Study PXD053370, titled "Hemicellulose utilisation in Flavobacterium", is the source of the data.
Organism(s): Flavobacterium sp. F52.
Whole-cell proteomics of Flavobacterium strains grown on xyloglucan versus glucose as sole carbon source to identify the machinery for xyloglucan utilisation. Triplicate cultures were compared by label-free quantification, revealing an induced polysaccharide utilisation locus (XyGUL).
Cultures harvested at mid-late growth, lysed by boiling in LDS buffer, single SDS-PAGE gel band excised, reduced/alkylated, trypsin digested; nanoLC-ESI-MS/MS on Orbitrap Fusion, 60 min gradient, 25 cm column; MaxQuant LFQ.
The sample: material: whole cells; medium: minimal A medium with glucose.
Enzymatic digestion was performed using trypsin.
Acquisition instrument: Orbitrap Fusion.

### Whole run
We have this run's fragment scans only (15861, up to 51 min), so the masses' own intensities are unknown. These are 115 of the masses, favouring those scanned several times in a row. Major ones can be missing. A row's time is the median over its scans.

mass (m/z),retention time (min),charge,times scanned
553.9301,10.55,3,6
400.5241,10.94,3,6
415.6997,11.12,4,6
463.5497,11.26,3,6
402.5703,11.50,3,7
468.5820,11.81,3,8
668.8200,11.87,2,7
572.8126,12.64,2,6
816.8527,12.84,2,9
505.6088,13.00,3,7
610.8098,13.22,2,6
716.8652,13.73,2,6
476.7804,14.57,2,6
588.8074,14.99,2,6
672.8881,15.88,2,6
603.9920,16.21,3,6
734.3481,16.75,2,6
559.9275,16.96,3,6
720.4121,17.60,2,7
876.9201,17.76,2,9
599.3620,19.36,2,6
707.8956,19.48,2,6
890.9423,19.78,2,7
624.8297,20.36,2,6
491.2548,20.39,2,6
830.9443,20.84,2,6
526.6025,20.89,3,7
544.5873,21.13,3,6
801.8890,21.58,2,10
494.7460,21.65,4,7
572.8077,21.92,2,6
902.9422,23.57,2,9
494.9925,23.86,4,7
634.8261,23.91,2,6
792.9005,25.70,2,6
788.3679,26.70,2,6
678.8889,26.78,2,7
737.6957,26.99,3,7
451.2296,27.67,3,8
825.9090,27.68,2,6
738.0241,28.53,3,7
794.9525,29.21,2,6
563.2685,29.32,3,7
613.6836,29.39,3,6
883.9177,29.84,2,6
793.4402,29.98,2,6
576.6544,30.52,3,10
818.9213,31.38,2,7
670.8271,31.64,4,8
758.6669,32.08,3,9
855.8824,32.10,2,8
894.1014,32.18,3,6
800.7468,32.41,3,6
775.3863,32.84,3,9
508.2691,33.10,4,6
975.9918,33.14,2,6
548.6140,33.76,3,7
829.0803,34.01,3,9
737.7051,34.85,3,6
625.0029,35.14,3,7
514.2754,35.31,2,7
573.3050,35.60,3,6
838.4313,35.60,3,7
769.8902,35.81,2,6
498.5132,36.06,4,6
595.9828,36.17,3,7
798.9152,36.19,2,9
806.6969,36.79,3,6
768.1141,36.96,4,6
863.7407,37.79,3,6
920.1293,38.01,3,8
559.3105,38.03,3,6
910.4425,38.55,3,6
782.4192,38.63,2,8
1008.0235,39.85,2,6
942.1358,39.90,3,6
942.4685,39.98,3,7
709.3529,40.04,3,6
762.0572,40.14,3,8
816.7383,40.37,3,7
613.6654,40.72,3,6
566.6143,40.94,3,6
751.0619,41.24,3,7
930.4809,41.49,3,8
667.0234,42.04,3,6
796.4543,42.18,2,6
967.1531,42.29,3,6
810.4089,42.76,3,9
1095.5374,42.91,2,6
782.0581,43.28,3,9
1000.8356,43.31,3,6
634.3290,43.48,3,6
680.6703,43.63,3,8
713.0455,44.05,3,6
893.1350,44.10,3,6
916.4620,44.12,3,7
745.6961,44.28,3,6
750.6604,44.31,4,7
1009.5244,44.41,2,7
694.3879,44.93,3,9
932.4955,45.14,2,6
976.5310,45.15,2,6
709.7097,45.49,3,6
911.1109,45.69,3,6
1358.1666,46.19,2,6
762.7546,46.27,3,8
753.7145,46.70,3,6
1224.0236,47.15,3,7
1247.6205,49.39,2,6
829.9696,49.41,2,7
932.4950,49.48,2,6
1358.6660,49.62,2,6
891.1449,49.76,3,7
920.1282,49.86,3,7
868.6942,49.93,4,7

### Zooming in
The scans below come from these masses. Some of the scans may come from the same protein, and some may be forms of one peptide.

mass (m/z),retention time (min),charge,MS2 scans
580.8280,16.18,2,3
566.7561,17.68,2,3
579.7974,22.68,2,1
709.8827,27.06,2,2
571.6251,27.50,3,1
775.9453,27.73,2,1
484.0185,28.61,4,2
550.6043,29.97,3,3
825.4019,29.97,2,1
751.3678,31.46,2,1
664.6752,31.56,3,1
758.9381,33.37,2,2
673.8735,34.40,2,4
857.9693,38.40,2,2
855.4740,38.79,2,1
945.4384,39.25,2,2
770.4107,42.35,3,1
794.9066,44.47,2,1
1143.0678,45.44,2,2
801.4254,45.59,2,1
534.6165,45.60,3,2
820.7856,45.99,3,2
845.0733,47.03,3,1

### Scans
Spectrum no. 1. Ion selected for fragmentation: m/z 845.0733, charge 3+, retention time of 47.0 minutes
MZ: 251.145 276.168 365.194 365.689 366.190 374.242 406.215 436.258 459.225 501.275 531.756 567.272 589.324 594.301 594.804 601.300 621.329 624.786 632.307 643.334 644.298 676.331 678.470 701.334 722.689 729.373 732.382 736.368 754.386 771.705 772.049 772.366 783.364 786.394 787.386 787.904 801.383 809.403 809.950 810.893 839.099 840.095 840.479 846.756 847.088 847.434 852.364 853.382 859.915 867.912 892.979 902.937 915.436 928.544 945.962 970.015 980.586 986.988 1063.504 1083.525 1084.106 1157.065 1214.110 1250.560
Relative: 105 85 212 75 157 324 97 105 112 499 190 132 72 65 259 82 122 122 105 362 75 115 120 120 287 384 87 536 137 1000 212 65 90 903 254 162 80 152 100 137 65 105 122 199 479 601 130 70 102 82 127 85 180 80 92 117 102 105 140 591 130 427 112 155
Assigned peaks: 276.168 = y2 +TR, 501.275 = y4 +PQ, 251.145 = y4 2+, 632.307 = y5 +M, 729.373 = y6 +P, 365.194 = y6 2+, 786.394 = y7 +G, 915.436 = y8 +E, 531.756 = y9 2+ +F, 567.272 = y10 2+ +A, 624.786 = y11 2+ +D, 644.298 = b6, 701.334 = b7 +G, 783.364 = b8-NH3
Candidate: VLNMADGVC[+57.0215]LLVDAFEGPMPQTR, high
From: Large ribosomal subunit assembly factor BipA (bipA, A0A444W4A9, Flavobacterium anhuiense)

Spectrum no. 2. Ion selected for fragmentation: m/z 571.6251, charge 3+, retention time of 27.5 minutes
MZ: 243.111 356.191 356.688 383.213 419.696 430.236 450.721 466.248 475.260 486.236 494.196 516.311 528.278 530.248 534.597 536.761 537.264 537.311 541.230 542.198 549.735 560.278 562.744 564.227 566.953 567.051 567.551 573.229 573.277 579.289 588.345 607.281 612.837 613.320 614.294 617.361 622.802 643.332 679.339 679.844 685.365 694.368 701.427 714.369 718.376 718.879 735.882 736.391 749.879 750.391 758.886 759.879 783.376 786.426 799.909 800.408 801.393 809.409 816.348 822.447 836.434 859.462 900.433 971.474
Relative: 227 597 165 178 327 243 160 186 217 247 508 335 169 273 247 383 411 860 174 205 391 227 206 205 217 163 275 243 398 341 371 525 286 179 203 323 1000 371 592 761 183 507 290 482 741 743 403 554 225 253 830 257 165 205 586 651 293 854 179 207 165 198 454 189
Assigned peaks: 383.213 = y3 +AHR, 530.248 = y4 +M[+15.9949], 643.332 = y5 +I, 714.369 = y6 +A, 900.433 = y8 +GE, 450.721 = y8 2+, 971.474 = y9 +A, 486.236 = y9 2+, 536.761 = y10 2+ +T, 622.802 = y12 2+ +TA, 679.339 = y13 2+ +L, 735.882 = y14 2+ +L, 799.909 = y15 2+ +Q, 243.111 = b2 +NQ, 356.191 = b3 +L, 466.248 = y4-CH4SO, 836.434 = y8-CH4SO, 614.294 = y12-NH3 2+, 537.264 = y10 2+ isotope, 679.844 = y13 2+ isotope, 800.408 = y15 2+ isotope
Candidate: NQLLTATAGEAIM[+15.9949]AHR, high
From: Large ribosomal subunit assembly factor BipA (bipA, A0A444W4A9, Flavobacterium anhuiense)

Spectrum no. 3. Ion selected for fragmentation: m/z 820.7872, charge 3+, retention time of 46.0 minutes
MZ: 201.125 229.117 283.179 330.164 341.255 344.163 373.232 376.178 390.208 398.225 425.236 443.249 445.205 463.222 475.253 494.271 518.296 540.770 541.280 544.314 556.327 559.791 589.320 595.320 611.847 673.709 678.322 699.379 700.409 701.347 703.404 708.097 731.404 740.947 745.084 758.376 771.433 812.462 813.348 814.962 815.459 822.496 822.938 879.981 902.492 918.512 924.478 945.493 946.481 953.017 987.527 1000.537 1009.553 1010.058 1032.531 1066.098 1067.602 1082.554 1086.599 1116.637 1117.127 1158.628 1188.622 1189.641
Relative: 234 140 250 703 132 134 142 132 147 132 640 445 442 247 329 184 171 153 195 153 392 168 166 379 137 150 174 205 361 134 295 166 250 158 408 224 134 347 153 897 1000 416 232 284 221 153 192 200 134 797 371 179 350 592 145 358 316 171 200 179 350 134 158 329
Assigned peaks: 700.409 = y6, 987.527 = y9 +SEA, 494.271 = y9 2+, 1086.599 = y10 +V, 814.962 = y15 2+, 953.017 = y17 2+ +FE, 1009.553 = y18 2+ +I, 1066.098 = y19 2+ +L, 1116.637 = y20 2+ +T, 229.117 = b2 +DL, 330.164 = b3 +T, 443.249 = b4 +L, 556.327 = b5 +I, 703.404 = b6 +F, 341.255 = y3-H2O, 1000.537 = y18-H2O 2+, 425.236 = b4-H2O, 201.125 = a2, 283.179 = int PGK, 815.459 = y15 2+ isotope, 1010.058 = y18 2+ isotope
Candidate: DLTLIFEPGKFLVSEAGHFLVK, fairly high
From: Diaminopimelate decarboxylase (lysA, A0ABY0LP54, Flavobacterium anhuiense)

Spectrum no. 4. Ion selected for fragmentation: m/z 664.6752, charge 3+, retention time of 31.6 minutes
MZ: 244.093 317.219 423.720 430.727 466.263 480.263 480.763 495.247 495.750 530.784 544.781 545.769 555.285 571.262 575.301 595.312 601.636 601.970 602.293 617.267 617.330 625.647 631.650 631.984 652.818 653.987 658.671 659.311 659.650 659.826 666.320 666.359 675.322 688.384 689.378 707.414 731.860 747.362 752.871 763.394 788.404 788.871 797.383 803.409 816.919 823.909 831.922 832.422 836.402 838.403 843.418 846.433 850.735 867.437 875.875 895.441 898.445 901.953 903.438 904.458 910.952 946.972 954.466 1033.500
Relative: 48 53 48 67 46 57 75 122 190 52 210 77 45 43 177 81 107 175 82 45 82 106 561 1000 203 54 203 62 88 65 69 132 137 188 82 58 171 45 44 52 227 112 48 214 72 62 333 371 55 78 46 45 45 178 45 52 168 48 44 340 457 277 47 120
Assigned peaks: 317.219 = y3 +LGK, 575.301 = y5 +EE, 688.384 = y6 +I, 803.409 = y7 +D, 904.458 = y8 +T, 1033.500 = y9 +E, 752.871 = y13 2+, 816.919 = y14 2+ +K, 898.445 = y15 2+ +Y, 946.972 = y16 2+ +P, 631.650 = y16 3+, 846.433 = b7, 423.720 = b7 2+, 480.263 = b8 2+ +I, 544.781 = b9 2+ +E, 595.312 = b10 2+ +T, 652.818 = b11 2+ +D, 838.403 = b14 2+ +IEE, 658.671 = precursor-H2O 3+, 747.362 = int PYKKDD, 631.984 = y16 3+ isotope
Candidate: VPYKKDDIETDIEELGK, high
From: Diaminopimelate decarboxylase (lysA, A0ABY0LP54, Flavobacterium anhuiense)

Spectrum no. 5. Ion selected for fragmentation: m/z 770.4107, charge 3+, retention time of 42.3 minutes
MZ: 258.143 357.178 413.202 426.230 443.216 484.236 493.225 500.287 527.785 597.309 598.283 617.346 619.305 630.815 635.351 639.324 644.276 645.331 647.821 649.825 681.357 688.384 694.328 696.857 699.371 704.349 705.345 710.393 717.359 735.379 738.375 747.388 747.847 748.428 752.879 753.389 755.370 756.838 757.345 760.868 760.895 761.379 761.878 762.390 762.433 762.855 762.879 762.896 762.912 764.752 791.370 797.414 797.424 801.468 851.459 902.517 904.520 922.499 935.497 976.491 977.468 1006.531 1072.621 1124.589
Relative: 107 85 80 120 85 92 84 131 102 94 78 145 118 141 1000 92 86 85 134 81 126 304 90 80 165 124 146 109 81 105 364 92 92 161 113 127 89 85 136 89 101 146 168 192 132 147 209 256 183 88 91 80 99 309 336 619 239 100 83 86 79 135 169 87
Assigned peaks: 617.346 = y5, 688.384 = y6 +A, 801.468 = y7 +L, 902.517 = y8 +T, 1072.621 = y10 +GI, 738.375 = b7, 851.459 = b8 +L, 426.230 = b8 2+, 922.499 = b9 +A, 619.305 = b12 2+ +EAD, 647.821 = b13 2+ +G, 704.349 = b14 2+ +I, 258.143 = y2-H2O, 357.178 = int ADGI
Candidate: IHGISTELAEADGITLAEVLEK, fairly high
From: DNA polymerase III subunit alpha (NU08_0897, A0A444W2L9, Flavobacterium anhuiense)

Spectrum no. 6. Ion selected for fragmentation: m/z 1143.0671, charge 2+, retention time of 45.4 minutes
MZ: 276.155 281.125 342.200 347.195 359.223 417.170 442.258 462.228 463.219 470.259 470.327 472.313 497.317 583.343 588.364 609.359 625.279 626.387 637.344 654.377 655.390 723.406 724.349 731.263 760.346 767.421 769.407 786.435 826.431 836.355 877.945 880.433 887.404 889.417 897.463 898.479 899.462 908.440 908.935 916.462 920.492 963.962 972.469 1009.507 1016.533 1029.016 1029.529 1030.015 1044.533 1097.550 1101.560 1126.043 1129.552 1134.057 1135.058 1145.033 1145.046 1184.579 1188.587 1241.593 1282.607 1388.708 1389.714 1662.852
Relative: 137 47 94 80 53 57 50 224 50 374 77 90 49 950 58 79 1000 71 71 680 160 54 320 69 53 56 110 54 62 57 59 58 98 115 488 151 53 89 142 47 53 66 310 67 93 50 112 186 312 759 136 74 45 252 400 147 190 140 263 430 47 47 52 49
Assigned peaks: 276.155 = y2 +EK, 347.195 = y3 +A, 625.279 = y5 +YD, 724.349 = y6 +V, 887.404 = y7 +Y, 1097.550 = y9 +PL, 1184.579 = y10 +S, 1241.593 = y11 +G, 908.440 = y16 2+, 972.469 = y17 2+ +Q, 1029.016 = y18 2+ +L, 342.200 = b3 +DLL, 470.259 = b4 +Q, 583.343 = b5 +L, 654.377 = b6 +A, 769.407 = b7 +D, 897.463 = b8 +Q, 1044.533 = b9 +F, 1101.560 = b10 +G, 1188.587 = b11 +S, 963.962 = y17-NH3 2+, 880.433 = b8-NH3, 626.387 = a6, 1016.533 = a9, 1134.057 = precursor-H2O 2+, 908.935 = y16 2+ isotope
Candidate: DLLQLADQFGSPLYVYDAEK, high
From: Diaminopimelate decarboxylase (lysA, A0ABY0LP54, Flavobacterium anhuiense)

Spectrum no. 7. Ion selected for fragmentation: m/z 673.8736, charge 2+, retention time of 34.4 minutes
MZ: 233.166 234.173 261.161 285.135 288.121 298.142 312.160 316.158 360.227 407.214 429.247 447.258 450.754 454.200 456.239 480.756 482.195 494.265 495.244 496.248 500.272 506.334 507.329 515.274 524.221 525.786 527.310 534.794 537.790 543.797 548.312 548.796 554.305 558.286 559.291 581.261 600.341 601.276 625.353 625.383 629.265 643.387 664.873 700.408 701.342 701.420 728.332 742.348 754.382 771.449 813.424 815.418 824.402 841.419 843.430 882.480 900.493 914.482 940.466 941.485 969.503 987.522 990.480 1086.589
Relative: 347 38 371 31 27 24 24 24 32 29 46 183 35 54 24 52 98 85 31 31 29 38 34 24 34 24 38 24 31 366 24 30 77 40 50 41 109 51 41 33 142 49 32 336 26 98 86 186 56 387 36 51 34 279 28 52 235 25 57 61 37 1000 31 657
Against scan 3, this peptide measures about 1113.61 Da lighter. The peaks in common include that scan's y6, y9, y9 2+ and y10.
Assigned peaks: 506.334 = y4, 643.387 = y5 +H, 700.408 = y6 +G, 771.449 = y7 +A, 900.493 = y8 +E, 450.754 = y8 2+, 987.522 = y9 +S, 494.265 = y9 2+, 1086.589 = y10 +V, 543.797 = y10 2+, 600.341 = y11 2+ +L, 261.161 = b2 +FL, 360.227 = b3 +V, 447.258 = b4 +S, 841.419 = b8, 882.480 = y8-H2O, 969.503 = y9-H2O, 534.794 = y10-H2O 2+, 429.247 = b4-H2O, 558.286 = b5-H2O, 233.166 = a2, 813.424 = a8, 664.873 = precursor-H2O 2+, 285.135 = int HF
Candidate: FLVSEAGHFLVK, high
From: Diaminopimelate decarboxylase (lysA, A0ABY0LP54, Flavobacterium anhuiense)

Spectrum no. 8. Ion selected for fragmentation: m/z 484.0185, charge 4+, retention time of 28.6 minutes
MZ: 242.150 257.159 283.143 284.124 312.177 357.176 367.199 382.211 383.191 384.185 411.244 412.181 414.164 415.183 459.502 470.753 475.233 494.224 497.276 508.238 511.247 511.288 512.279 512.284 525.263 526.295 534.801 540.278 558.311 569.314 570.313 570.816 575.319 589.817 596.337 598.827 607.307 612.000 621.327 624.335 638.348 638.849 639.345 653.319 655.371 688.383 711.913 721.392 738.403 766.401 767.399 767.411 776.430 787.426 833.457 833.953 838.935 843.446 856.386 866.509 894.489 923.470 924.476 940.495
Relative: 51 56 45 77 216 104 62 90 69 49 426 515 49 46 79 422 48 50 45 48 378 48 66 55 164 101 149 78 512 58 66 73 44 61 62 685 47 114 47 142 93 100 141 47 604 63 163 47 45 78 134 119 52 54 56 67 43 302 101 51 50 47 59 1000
Assigned peaks: 312.177 = y2 +HR, 411.244 = y3 +V, 558.311 = y4 +F, 843.446 = y7 +GEV, 940.495 = y8 +P, 470.753 = y8 2+, 534.801 = y9 2+ +K, 570.313 = y10 2+ +A, 598.827 = y11 2+ +G, 655.371 = y12 2+ +I, 711.913 = y13 2+ +I, 776.430 = y14 2+ +E, 833.457 = y15 2+ +N, 612.000 = y17 3+ +PA, 382.211 = b4, 511.247 = b5 +E, 624.335 = b6 +I, 638.849 = b13 2+, 688.383 = b14 2+ +V, 923.470 = y8-NH3, 526.295 = y9-NH3 2+, 589.817 = y11-H2O 2+, 494.224 = b5-NH3, 607.307 = b6-NH3, 596.337 = a6, 242.150 = int IGA, 257.159 = int GAK, 284.124 = int PGE, 357.176 = int NEI, 383.191 = int PGEV, 412.181 = int PANE, 525.263 = int PANEI, 638.348 = int PANEII, 570.816 = y10 2+ isotope, 639.345 = b13 2+ isotope, 833.953 = y15 2+ isotope
Candidate: VPANEIIGAKPGEVFVHR, high

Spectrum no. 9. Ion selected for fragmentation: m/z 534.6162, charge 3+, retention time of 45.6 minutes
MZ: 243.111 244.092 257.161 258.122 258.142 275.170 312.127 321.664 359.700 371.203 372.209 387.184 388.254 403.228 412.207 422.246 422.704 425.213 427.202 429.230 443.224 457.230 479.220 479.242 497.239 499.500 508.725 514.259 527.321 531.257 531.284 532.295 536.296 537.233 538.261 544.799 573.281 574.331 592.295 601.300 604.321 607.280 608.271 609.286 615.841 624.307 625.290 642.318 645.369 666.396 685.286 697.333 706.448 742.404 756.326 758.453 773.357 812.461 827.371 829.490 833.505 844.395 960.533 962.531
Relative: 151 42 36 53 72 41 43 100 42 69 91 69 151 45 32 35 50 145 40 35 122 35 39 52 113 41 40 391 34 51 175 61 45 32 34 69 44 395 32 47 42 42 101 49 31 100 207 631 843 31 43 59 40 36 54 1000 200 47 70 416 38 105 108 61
Assigned peaks: 275.170 = y2 +QK, 388.254 = y3 +L, 574.331 = y4 +W, 645.369 = y5 +A, 758.453 = y6 +L, 829.490 = y7 +A, 960.533 = y8 +M, 544.799 = y9 2+ +Q, 443.224 = b4, 514.259 = b5 +A, 642.318 = b6 +Q, 773.357 = b7 +M, 844.395 = b8 +A, 257.161 = y2-H2O, 258.142 = y2-NH3, 812.461 = y7-NH3, 312.127 = b3-H2O, 425.213 = b4-H2O, 497.239 = b5-NH3, 624.307 = b6-H2O, 625.290 = b6-NH3, 756.326 = b7-NH3, 827.371 = b8-NH3, 258.122 = int AW
Candidate: NQSLAQMALAWLQK, high
From: Aldo/keto reductase (NU08_0124, A0A444W456, Flavobacterium anhuiense)

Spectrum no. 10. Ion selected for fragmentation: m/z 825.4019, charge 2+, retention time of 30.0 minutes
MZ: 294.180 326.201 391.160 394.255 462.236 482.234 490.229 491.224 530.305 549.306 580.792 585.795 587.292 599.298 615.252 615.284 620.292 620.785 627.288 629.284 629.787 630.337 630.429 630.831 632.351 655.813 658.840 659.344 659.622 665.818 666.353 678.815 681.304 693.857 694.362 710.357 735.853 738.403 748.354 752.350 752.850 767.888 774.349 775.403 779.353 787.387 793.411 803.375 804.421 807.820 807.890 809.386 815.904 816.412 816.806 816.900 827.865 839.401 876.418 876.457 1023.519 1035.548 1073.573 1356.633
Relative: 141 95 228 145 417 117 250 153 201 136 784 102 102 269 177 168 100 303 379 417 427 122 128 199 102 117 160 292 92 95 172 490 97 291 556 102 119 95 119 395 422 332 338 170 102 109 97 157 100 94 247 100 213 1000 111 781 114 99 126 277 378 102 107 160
Assigned peaks: 294.180 = y2 +FK, 530.305 = y4 +HV, 775.403 = y7 +GST, 876.457 = y8 +T, 1023.519 = y9 +F, 580.792 = y10 2+ +H, 630.337 = y11 2+ +V, 658.840 = y12 2+ +G, 694.362 = y13 2+ +A, 767.888 = y14 2+ +F, 391.160 = b4, 490.229 = b5 +V, 627.288 = b6 +H, 774.349 = b7 +F, 629.284 = b12 2+, 1356.633 = b13 +V, 678.815 = b13 2+, 752.350 = b14 2+ +F, 620.292 = b12-H2O 2+, 462.236 = a5, 816.412 = precursor-H2O 2+, 816.900 = precursor-NH3 2+, 629.787 = b12 2+ isotope, 752.850 = b14 2+ isotope
Candidate: DFAGVHFTGSTHVFK, high
From: L-glutamate gamma-semialdehyde dehydrogenase (SAMN02927916_4448, A0ABY0M3I8, Flavobacterium anhuiense)

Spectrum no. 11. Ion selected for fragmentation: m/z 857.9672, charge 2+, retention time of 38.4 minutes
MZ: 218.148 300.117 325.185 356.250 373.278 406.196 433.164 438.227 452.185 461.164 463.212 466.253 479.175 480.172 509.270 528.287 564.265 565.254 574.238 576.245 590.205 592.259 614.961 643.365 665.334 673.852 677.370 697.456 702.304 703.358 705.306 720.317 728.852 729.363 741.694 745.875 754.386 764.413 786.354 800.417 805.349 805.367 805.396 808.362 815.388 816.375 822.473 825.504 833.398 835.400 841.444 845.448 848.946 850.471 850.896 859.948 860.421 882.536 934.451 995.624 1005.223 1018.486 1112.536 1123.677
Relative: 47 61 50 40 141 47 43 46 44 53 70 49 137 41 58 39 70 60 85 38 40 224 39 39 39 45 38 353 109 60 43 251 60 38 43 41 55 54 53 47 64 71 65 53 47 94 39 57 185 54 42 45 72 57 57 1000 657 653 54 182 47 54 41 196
Assigned peaks: 373.278 = y3 +IIK, 697.456 = y6 +PQV, 882.536 = y8 +GQ, 995.624 = y9 +I, 1123.677 = y10 +Q, 479.175 = b4, 592.259 = b5 +L, 720.317 = b6 +Q, 833.398 = b7 +I, 1018.486 = b9 +GQ, 356.250 = y3-NH3, 461.164 = b4-H2O, 702.304 = b6-H2O, 815.388 = b7-H2O, 816.375 = b7-NH3, 564.265 = a5, 325.185 = int PQV, 406.196 = int YEL
Candidate: EGYELQIGQPQVIIK, high
From: Large ribosomal subunit assembly factor BipA (bipA, A0A444W4A9, Flavobacterium anhuiense)

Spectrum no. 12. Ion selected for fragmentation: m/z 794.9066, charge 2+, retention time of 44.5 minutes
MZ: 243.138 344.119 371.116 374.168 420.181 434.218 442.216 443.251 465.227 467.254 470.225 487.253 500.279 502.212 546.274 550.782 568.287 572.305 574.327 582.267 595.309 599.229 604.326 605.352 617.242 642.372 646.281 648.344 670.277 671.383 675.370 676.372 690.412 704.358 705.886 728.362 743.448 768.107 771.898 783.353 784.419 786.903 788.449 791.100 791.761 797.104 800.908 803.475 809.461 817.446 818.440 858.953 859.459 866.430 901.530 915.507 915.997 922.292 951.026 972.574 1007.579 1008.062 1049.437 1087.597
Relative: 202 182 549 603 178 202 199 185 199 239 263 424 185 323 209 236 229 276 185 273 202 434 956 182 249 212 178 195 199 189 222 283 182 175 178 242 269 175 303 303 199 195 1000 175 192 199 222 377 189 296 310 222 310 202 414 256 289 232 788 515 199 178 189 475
Assigned peaks: 434.218 = y4, 604.326 = y6 +GL, 675.370 = y7 +A, 788.449 = y8 +I, 901.530 = y9 +I, 972.574 = y10 +A, 1087.597 = y11 +D, 502.212 = b5, 617.242 = b6 +D, 371.116 = b4-H2O, 599.229 = b6-H2O, 670.277 = b7-H2O, 783.353 = b8-H2O
Candidate: EGN[+0.9840]SIDAIIAGLTDAK, fairly high

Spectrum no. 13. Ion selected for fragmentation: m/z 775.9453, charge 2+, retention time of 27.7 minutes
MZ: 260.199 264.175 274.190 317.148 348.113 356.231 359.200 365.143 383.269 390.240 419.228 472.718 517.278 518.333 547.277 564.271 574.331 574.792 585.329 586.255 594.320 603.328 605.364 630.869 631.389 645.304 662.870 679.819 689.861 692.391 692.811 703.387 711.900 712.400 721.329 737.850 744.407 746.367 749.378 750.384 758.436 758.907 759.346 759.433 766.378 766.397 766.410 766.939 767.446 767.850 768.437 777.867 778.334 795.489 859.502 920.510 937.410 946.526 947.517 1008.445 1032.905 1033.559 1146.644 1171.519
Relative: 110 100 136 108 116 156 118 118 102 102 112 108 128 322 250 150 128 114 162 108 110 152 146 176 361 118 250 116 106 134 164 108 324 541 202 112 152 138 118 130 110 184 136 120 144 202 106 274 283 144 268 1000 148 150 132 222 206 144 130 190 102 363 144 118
Assigned peaks: 631.389 = y5, 859.502 = y7 +LD, 946.526 = y8 +S, 1033.559 = y9 +S, 517.278 = y9 2+, 1146.644 = y10 +L, 711.900 = y12 2+ +YL, 518.333 = b4, 605.364 = b5 +S, 692.391 = b6 +S, 920.510 = b8 +LD, 703.387 = y12-NH3 2+, 264.175 = a2, 766.939 = precursor-H2O 2+, 767.446 = precursor-NH3 2+, 390.240 = int YLL, 712.400 = y12 2+ isotope
Candidate: KYLLSSLDQSLKR, high
From: Aldo/keto reductase (NU08_0124, A0A444W456, Flavobacterium anhuiense)

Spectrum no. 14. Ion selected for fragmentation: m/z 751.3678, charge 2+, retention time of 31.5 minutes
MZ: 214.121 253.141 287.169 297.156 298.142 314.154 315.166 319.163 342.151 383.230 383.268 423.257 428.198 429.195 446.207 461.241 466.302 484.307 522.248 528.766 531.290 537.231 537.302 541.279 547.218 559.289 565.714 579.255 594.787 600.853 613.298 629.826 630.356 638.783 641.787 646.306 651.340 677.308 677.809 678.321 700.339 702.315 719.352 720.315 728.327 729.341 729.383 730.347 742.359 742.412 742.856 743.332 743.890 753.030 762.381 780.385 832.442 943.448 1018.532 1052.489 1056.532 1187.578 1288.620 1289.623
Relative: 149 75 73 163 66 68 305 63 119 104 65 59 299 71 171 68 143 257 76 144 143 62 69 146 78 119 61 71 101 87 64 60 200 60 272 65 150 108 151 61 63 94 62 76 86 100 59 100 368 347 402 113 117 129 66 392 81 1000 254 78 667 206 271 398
Assigned peaks: 423.257 = y3 +IYK, 537.302 = y4 +N, 651.340 = y5 +N, 780.385 = y6 +E, 943.448 = y7 +Y, 1056.532 = y8 +I, 528.766 = y8 2+, 1187.578 = y9 +M, 1288.620 = y10 +T, 214.121 = b2 +NV, 315.166 = b3 +T, 446.207 = b4 +M, 559.289 = b5 +I, 762.381 = y6-H2O, 297.156 = b3-H2O, 298.142 = b3-NH3, 428.198 = b4-H2O, 541.279 = b5-H2O, 287.169 = a3, 531.290 = a5, 742.359 = precursor-H2O 2+, 742.856 = precursor-NH3 2+, 1289.623 = y10 isotope
Candidate: NVTMIYENNIYK, high
From: N-acetylmuramoyl-L-alanine amidase (SAMN02927916_2587, A0ABY0LSR1, Flavobacterium anhuiense)

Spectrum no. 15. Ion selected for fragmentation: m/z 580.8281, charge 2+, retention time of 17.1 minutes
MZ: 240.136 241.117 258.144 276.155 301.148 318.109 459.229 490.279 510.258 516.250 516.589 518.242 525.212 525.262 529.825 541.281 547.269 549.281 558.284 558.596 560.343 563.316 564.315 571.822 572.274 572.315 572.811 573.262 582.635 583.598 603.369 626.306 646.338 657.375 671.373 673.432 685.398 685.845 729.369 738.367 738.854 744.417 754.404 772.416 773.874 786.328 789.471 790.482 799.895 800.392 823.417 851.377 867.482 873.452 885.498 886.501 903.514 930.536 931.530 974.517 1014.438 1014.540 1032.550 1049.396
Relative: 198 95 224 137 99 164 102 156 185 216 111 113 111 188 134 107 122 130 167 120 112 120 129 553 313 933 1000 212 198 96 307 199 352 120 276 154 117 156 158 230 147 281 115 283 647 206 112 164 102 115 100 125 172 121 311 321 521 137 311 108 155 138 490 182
Assigned peaks: 276.155 = y2 +EK, 490.279 = y4 +TL, 603.369 = y5 +I, 789.471 = y7 +SV, 903.514 = y8 +N, 1032.550 = y9 +E, 258.144 = b2 +KE, 558.284 = b5 +NSV, 671.373 = b6 +I, 772.416 = b7 +T, 885.498 = b8 +L, 1014.540 = b9 +E, 240.136 = b2-H2O, 241.117 = b2-NH3, 754.404 = b7-H2O, 867.482 = b8-H2O, 744.417 = a7, 571.822 = precursor-H2O 2+, 572.315 = precursor-NH3 2+, 301.148 = int NSV, 572.811 = precursor-NH3 2+ isotope, 886.501 = b8 isotope
Candidate: KENSVITLEK, high
From: N-acetylmuramoyl-L-alanine amidase (SAMN02927916_2587, A0ABY0LSR1, Flavobacterium anhuiense)

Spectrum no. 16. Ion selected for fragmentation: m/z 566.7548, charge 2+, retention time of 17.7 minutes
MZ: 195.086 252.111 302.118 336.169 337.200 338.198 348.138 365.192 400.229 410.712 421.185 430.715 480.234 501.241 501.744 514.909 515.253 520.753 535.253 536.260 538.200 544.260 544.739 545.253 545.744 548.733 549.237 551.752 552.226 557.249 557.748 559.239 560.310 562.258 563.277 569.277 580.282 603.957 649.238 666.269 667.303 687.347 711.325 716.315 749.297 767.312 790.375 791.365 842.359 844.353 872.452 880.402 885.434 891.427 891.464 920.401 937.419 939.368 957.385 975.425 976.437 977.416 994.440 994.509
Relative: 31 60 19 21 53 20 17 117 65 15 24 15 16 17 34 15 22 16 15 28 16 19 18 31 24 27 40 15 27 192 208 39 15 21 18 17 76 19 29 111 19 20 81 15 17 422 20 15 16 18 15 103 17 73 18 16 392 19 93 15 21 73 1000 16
Assigned peaks: none made
Candidate: unidentified
Part of the spectrum fits: HGGITNMMDR/2 at m/z 566.25, with 195.086 = b2, 252.111 = b3, 365.192 = b4, 421.185 = y3, 552.226 = y4, 580.282 = b6, 666.269 = y5, 711.325 = b7, 767.312 = y6, 842.359 = b8, 880.402 = y7, 937.419 = y8, 994.440 = y9

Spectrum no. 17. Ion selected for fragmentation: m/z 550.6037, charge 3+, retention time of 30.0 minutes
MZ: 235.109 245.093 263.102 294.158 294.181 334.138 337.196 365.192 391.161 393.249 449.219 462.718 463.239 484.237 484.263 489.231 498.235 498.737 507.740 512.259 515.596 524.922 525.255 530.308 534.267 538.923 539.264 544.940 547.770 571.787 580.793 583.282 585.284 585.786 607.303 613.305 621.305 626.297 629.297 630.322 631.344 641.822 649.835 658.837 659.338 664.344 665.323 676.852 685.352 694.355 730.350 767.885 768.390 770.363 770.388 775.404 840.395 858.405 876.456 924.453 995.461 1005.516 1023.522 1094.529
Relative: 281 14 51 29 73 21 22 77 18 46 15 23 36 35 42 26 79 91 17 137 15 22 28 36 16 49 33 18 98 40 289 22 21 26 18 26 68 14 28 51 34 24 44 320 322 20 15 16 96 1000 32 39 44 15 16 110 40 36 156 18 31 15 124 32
The same neutral mass as scan 10, in a different charge state and at about the same time. Recurring here: that scan's y7, y8, y9, y10 2+, y11 2+, y12 2+, y13 2+ and y14 2+.
Assigned peaks: 294.181 = y2 +FK, 393.249 = y3 +V, 530.308 = y4 +H, 631.344 = y5 +T, 775.404 = y7 +GS, 876.456 = y8 +T, 1023.522 = y9 +F, 512.259 = y9 2+, 580.793 = y10 2+ +H, 630.322 = y11 2+ +V, 658.837 = y12 2+ +G, 694.355 = y13 2+ +A, 463.239 = y13 3+, 767.885 = y14 2+ +F, 263.102 = b2 +DF, 334.138 = b3 +A, 391.161 = b4 +G, 1005.516 = y9-H2O, 571.787 = y10-H2O 2+, 649.835 = y12-H2O 2+, 685.352 = y13-H2O 2+, 245.093 = b2-H2O, 235.109 = a2, 544.940 = precursor-NH3 3+, 365.192 = int AGVH, 659.338 = y12 2+ isotope, 768.390 = y14 2+ isotope
Candidate: DFAGVHFTGSTHVFK, high
From: L-glutamate gamma-semialdehyde dehydrogenase (SAMN02927916_4448, A0ABY0M3I8, Flavobacterium anhuiense)

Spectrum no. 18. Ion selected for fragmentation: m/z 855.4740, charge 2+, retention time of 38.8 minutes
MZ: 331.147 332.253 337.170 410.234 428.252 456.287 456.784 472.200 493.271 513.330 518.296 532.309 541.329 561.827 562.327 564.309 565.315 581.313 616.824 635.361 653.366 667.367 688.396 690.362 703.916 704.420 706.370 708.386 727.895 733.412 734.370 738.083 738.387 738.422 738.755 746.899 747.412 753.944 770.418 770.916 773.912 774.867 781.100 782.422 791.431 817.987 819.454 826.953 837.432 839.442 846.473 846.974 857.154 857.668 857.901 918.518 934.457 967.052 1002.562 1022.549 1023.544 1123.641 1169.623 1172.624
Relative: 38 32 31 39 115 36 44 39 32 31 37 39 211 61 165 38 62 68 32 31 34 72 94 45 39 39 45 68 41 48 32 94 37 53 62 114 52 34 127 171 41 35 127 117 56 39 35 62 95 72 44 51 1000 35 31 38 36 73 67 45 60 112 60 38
Assigned peaks: 708.386 = y6, 837.432 = y7 +E, 1022.549 = y9 +GK, 1169.623 = y10 +F, 706.370 = y12 2+ +EI, 770.418 = y13 2+ +K, 826.953 = y14 2+ +L, 428.252 = b4, 541.329 = b5 +I, 688.396 = b6 +F, 1002.562 = b9 +GKE, 690.362 = b12 2+ +FET, 746.899 = b13 2+ +I, 782.422 = b14 2+ +A, 410.234 = b4-H2O, 493.271 = b9-NH3 2+, 738.387 = b13-NH3 2+, 773.912 = b14-NH3 2+, 846.473 = precursor-H2O 2+, 846.974 = precursor-NH3 2+, 518.296 = int KEIF, 770.916 = y13 2+ isotope
Candidate: GLKEIFGKEFETIAK, high

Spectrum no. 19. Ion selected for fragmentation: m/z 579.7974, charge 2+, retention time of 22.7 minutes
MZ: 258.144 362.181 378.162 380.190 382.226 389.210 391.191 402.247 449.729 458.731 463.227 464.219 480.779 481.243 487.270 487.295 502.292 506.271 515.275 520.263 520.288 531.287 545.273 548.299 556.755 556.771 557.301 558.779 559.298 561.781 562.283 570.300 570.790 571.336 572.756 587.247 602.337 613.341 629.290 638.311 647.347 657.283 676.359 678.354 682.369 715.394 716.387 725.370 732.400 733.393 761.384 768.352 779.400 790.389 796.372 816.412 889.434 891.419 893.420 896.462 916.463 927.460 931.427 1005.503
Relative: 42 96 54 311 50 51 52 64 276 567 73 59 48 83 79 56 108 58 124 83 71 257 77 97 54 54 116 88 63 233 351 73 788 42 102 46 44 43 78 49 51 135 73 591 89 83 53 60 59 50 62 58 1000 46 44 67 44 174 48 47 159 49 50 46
Assigned peaks: 402.247 = y4, 531.287 = y5 +E, 678.354 = y6 +F, 779.400 = y7 +T, 916.463 = y8 +H, 458.731 = y8 2+, 515.275 = y9 2+ +L, 380.190 = b3 +ELH, 481.243 = b4 +T, 927.460 = b8, 761.384 = y7-H2O, 449.729 = y8-H2O 2+, 506.271 = y9-H2O 2+, 362.181 = b3-H2O, 463.227 = b4-H2O, 796.372 = b7-H2O, 570.790 = precursor-H2O 2+, 378.162 = int TFE
Candidate: ELHTFEGLGR, high
From: Large ribosomal subunit assembly factor BipA (bipA, A0A444W4A9, Flavobacterium anhuiense)

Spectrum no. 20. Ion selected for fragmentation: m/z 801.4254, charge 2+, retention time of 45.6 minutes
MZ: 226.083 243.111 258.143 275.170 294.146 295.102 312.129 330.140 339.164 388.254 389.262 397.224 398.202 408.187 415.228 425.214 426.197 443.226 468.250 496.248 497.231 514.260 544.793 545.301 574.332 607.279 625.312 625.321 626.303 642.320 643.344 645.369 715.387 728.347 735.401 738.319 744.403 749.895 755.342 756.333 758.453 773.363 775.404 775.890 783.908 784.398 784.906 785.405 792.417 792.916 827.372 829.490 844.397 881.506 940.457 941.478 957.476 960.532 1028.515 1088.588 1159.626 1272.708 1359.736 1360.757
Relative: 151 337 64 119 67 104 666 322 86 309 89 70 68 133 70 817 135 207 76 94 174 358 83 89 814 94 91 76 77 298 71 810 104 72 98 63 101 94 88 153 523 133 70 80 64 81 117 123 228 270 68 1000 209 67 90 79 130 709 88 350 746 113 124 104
Same neutral mass as scan 9, in a different charge state and at about the same time. Shared peaks include scan 9's y2, y3, y4, y5, y6, y7, y8 and y9 2+.
Assigned peaks: 275.170 = y2 +QK, 388.254 = y3 +L, 574.332 = y4 +W, 645.369 = y5 +A, 758.453 = y6 +L, 829.490 = y7 +A, 960.532 = y8 +M, 1088.588 = y9 +Q, 544.793 = y9 2+, 1159.626 = y10 +A, 1272.708 = y11 +L, 1359.736 = y12 +S, 744.403 = y13 2+ +Q, 243.111 = b2 +NQ, 330.140 = b3 +S, 443.226 = b4 +L, 514.260 = b5 +A, 642.320 = b6 +Q, 773.363 = b7 +M, 844.397 = b8 +A, 957.476 = b9 +L, 1028.515 = b10 +A, 258.143 = y2-NH3, 735.401 = y13-H2O 2+, 226.083 = b2-NH3, 312.129 = b3-H2O, 425.214 = b4-H2O, 426.197 = b4-NH3, 496.248 = b5-H2O, 497.231 = b5-NH3, 755.342 = b7-H2O, 756.333 = b7-NH3, 827.372 = b8-NH3, 940.457 = b9-NH3, 415.228 = a4, 792.417 = precursor-H2O 2+, 792.916 = precursor-NH3 2+
Candidate: NQSLAQMALAWLQK, high
From: Aldo/keto reductase (NU08_0124, A0A444W456, Flavobacterium anhuiense)

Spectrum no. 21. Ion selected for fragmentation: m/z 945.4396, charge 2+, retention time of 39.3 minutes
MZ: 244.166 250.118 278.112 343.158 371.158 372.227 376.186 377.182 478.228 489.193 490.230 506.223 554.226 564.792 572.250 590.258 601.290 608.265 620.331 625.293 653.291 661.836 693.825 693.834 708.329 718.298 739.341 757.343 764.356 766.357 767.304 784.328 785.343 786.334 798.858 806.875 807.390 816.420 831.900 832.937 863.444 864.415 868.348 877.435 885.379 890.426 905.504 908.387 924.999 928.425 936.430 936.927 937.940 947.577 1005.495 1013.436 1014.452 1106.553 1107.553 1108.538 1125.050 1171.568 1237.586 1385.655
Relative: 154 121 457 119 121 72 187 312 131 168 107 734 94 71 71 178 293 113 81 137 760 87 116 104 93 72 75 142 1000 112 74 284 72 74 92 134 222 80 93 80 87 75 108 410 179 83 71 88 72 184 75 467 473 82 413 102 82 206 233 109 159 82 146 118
Assigned peaks: 244.166 = y2 +PK, 372.227 = y3 +Q, 601.290 = y5 +ND, 764.356 = y6 +Y, 877.435 = y7 +I, 1005.495 = y8 +Q, 1106.553 = y9 +T, 1237.586 = y10 +M, 757.343 = y12 2+ +EF, 806.875 = y13 2+ +V, 278.112 = b2 +YN, 377.182 = b3 +V, 506.223 = b4 +E, 653.291 = b5 +F, 784.328 = b6 +M, 885.379 = b7 +T, 1013.436 = b8 +Q, 489.193 = b4-NH3, 767.304 = b6-NH3, 868.348 = b7-NH3, 250.118 = a2, 478.228 = a4, 625.293 = a5, 936.430 = precursor-H2O 2+, 936.927 = precursor-NH3 2+, 343.158 = int NVE, 376.186 = int VEF, 490.230 = int NVEF, 1107.553 = y9 isotope
Candidate: YNVEFMTQIYNDQPK, high
From: L-glutamate gamma-semialdehyde dehydrogenase (SAMN02927916_4448, A0ABY0M3I8, Flavobacterium anhuiense)

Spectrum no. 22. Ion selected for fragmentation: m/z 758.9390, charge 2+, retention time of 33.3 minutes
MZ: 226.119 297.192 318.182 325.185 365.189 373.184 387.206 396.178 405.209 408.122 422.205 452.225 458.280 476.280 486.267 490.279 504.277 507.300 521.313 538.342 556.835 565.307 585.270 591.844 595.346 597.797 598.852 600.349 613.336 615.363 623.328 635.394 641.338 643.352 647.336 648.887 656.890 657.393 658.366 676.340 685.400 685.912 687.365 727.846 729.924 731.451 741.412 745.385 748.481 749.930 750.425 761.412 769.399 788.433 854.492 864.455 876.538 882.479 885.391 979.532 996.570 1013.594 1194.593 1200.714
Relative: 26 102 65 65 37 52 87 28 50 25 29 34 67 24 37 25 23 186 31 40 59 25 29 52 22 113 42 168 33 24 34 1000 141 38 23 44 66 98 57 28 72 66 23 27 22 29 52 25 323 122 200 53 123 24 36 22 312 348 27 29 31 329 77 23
Assigned peaks: 538.342 = y4, 635.394 = y5 +P, 748.481 = y6 +I, 876.538 = y7 +Q, 1013.594 = y8 +H, 507.300 = y8 2+, 556.835 = y9 2+ +V, 600.349 = y10 2+ +S, 656.890 = y11 2+ +I, 685.400 = y12 2+ +G, 318.182 = b3 +FGI, 405.209 = b4 +S, 504.277 = b5 +V, 641.338 = b6 +H, 769.399 = b7 +Q, 882.479 = b8 +I, 979.532 = b9 +P, 521.313 = y4-NH3, 731.451 = y6-NH3, 996.570 = y8-NH3, 591.844 = y10-NH3 2+, 387.206 = b4-H2O, 486.267 = b5-H2O, 623.328 = b6-H2O, 864.455 = b8-H2O, 476.280 = a5, 749.930 = precursor-H2O 2+, 750.425 = precursor-NH3 2+, 365.189 = int VHQ, 452.225 = int SVHQ, 657.393 = y11 2+ isotope
Candidate: FGISVHQIPHILR, high
From: Diaminopimelate decarboxylase (lysA, A0ABY0LP54, Flavobacterium anhuiense)

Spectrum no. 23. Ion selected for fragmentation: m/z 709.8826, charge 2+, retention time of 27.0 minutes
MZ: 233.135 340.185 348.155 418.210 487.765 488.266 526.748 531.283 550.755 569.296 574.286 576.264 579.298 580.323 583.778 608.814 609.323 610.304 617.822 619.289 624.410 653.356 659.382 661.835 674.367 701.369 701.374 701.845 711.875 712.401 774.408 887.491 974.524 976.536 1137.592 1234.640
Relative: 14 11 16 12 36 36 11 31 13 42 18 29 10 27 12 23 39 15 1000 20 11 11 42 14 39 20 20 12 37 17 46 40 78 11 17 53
Assigned peaks: 531.283 = y4, 659.382 = y5 +K, 774.408 = y6 +D, 887.491 = y7 +I, 974.524 = y8 +S, 487.765 = y8 2+, 1137.592 = y9 +Y, 569.296 = y9 2+, 1234.640 = y10 +P, 617.822 = y10 2+, 674.367 = y11 2+ +I, 608.814 = y10-H2O 2+, 701.374 = precursor-NH3 2+, 348.155 = int PYS, 576.264 = int PYSID, 488.266 = y8 2+ isotope
Candidate: AIPYSIDKLQDR, high
From: Large ribosomal subunit assembly factor BipA (bipA, A0A444W4A9, Flavobacterium anhuiense)

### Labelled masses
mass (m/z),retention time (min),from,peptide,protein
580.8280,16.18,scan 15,KENSVITLEK,N-acetylmuramoyl-L-alanine amidase (A0ABY0LSR1)
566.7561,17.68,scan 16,unassigned,-
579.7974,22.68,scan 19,ELHTFEGLGR,bipA
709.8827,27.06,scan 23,AIPYSIDKLQDR,bipA
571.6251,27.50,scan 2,NQLLTATAGEAIM[+15.9949]AHR,bipA
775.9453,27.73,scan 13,KYLLSSLDQSLKR,Aldo/keto reductase (A0A444W456)
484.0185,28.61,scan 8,VPANEIIGAKPGEVFVHR,-
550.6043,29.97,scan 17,DFAGVHFTGSTHVFK,L-glutamate gamma-semialdehyde dehydrogenase (A0ABY0M3I8)
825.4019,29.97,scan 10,DFAGVHFTGSTHVFK,L-glutamate gamma-semialdehyde dehydrogenase (A0ABY0M3I8)
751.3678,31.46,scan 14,NVTMIYENNIYK,N-acetylmuramoyl-L-alanine amidase (A0ABY0LSR1)
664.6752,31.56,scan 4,VPYKKDDIETDIEELGK,lysA
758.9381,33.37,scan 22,FGISVHQIPHILR,lysA
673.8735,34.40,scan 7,FLVSEAGHFLVK,lysA
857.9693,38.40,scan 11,EGYELQIGQPQVIIK,bipA
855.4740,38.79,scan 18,GLKEIFGKEFETIAK,-
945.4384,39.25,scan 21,YNVEFMTQIYNDQPK,L-glutamate gamma-semialdehyde dehydrogenase (A0ABY0M3I8)
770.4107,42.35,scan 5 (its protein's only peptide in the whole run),IHGISTELAEADGITLAEVLEK,DNA polymerase III subunit alpha (A0A444W2L9) (rests on one peptide)
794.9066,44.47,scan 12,EGN[+0.9840]SIDAIIAGLTDAK,-
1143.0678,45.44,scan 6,DLLQLADQFGSPLYVYDAEK,lysA
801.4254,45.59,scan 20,NQSLAQMALAWLQK,Aldo/keto reductase (A0A444W456)
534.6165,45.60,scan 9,NQSLAQMALAWLQK,Aldo/keto reductase (A0A444W456)
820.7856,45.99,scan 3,DLTLIFEPGKFLVSEAGHFLVK,lysA
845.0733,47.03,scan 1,VLNMADGVC[+57.0215]LLVDAFEGPMPQTR,bipA

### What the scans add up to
- Scans 1, 2, 11, 19 and 23: 5 peptides of Large ribosomal subunit assembly factor BipA (bipA, A0A444W4A9, Flavobacterium anhuiense). These scans cover residues 87-109, 251-260, 374-388, 450-465 and 492-503 of its 598 residues.
- Scans 3, 4, 6, 7 and 22: 5 peptides of Diaminopimelate decarboxylase (lysA, A0ABY0LP54, Flavobacterium anhuiense). These scans cover residues 28-47, 178-190, 244-260 and 276-297 of its 430 residues.
- Scans 9, 13 and 20: 2 peptides of Aldo/keto reductase (NU08_0124, A0A444W456, Flavobacterium anhuiense). These scans cover residues 103-115 and 263-276 of its 318 residues.
- Scans 10, 17 and 21: 2 peptides of L-glutamate gamma-semialdehyde dehydrogenase (SAMN02927916_4448, A0ABY0M3I8, Flavobacterium anhuiense). These scans cover residues 151-165 and 257-271 of its 541 residues.
- Scans 14 and 15: 2 peptides of N-acetylmuramoyl-L-alanine amidase (SAMN02927916_2587, A0ABY0LSR1, Flavobacterium anhuiense). These scans cover residues 136-145 and 318-329 of its 374 residues.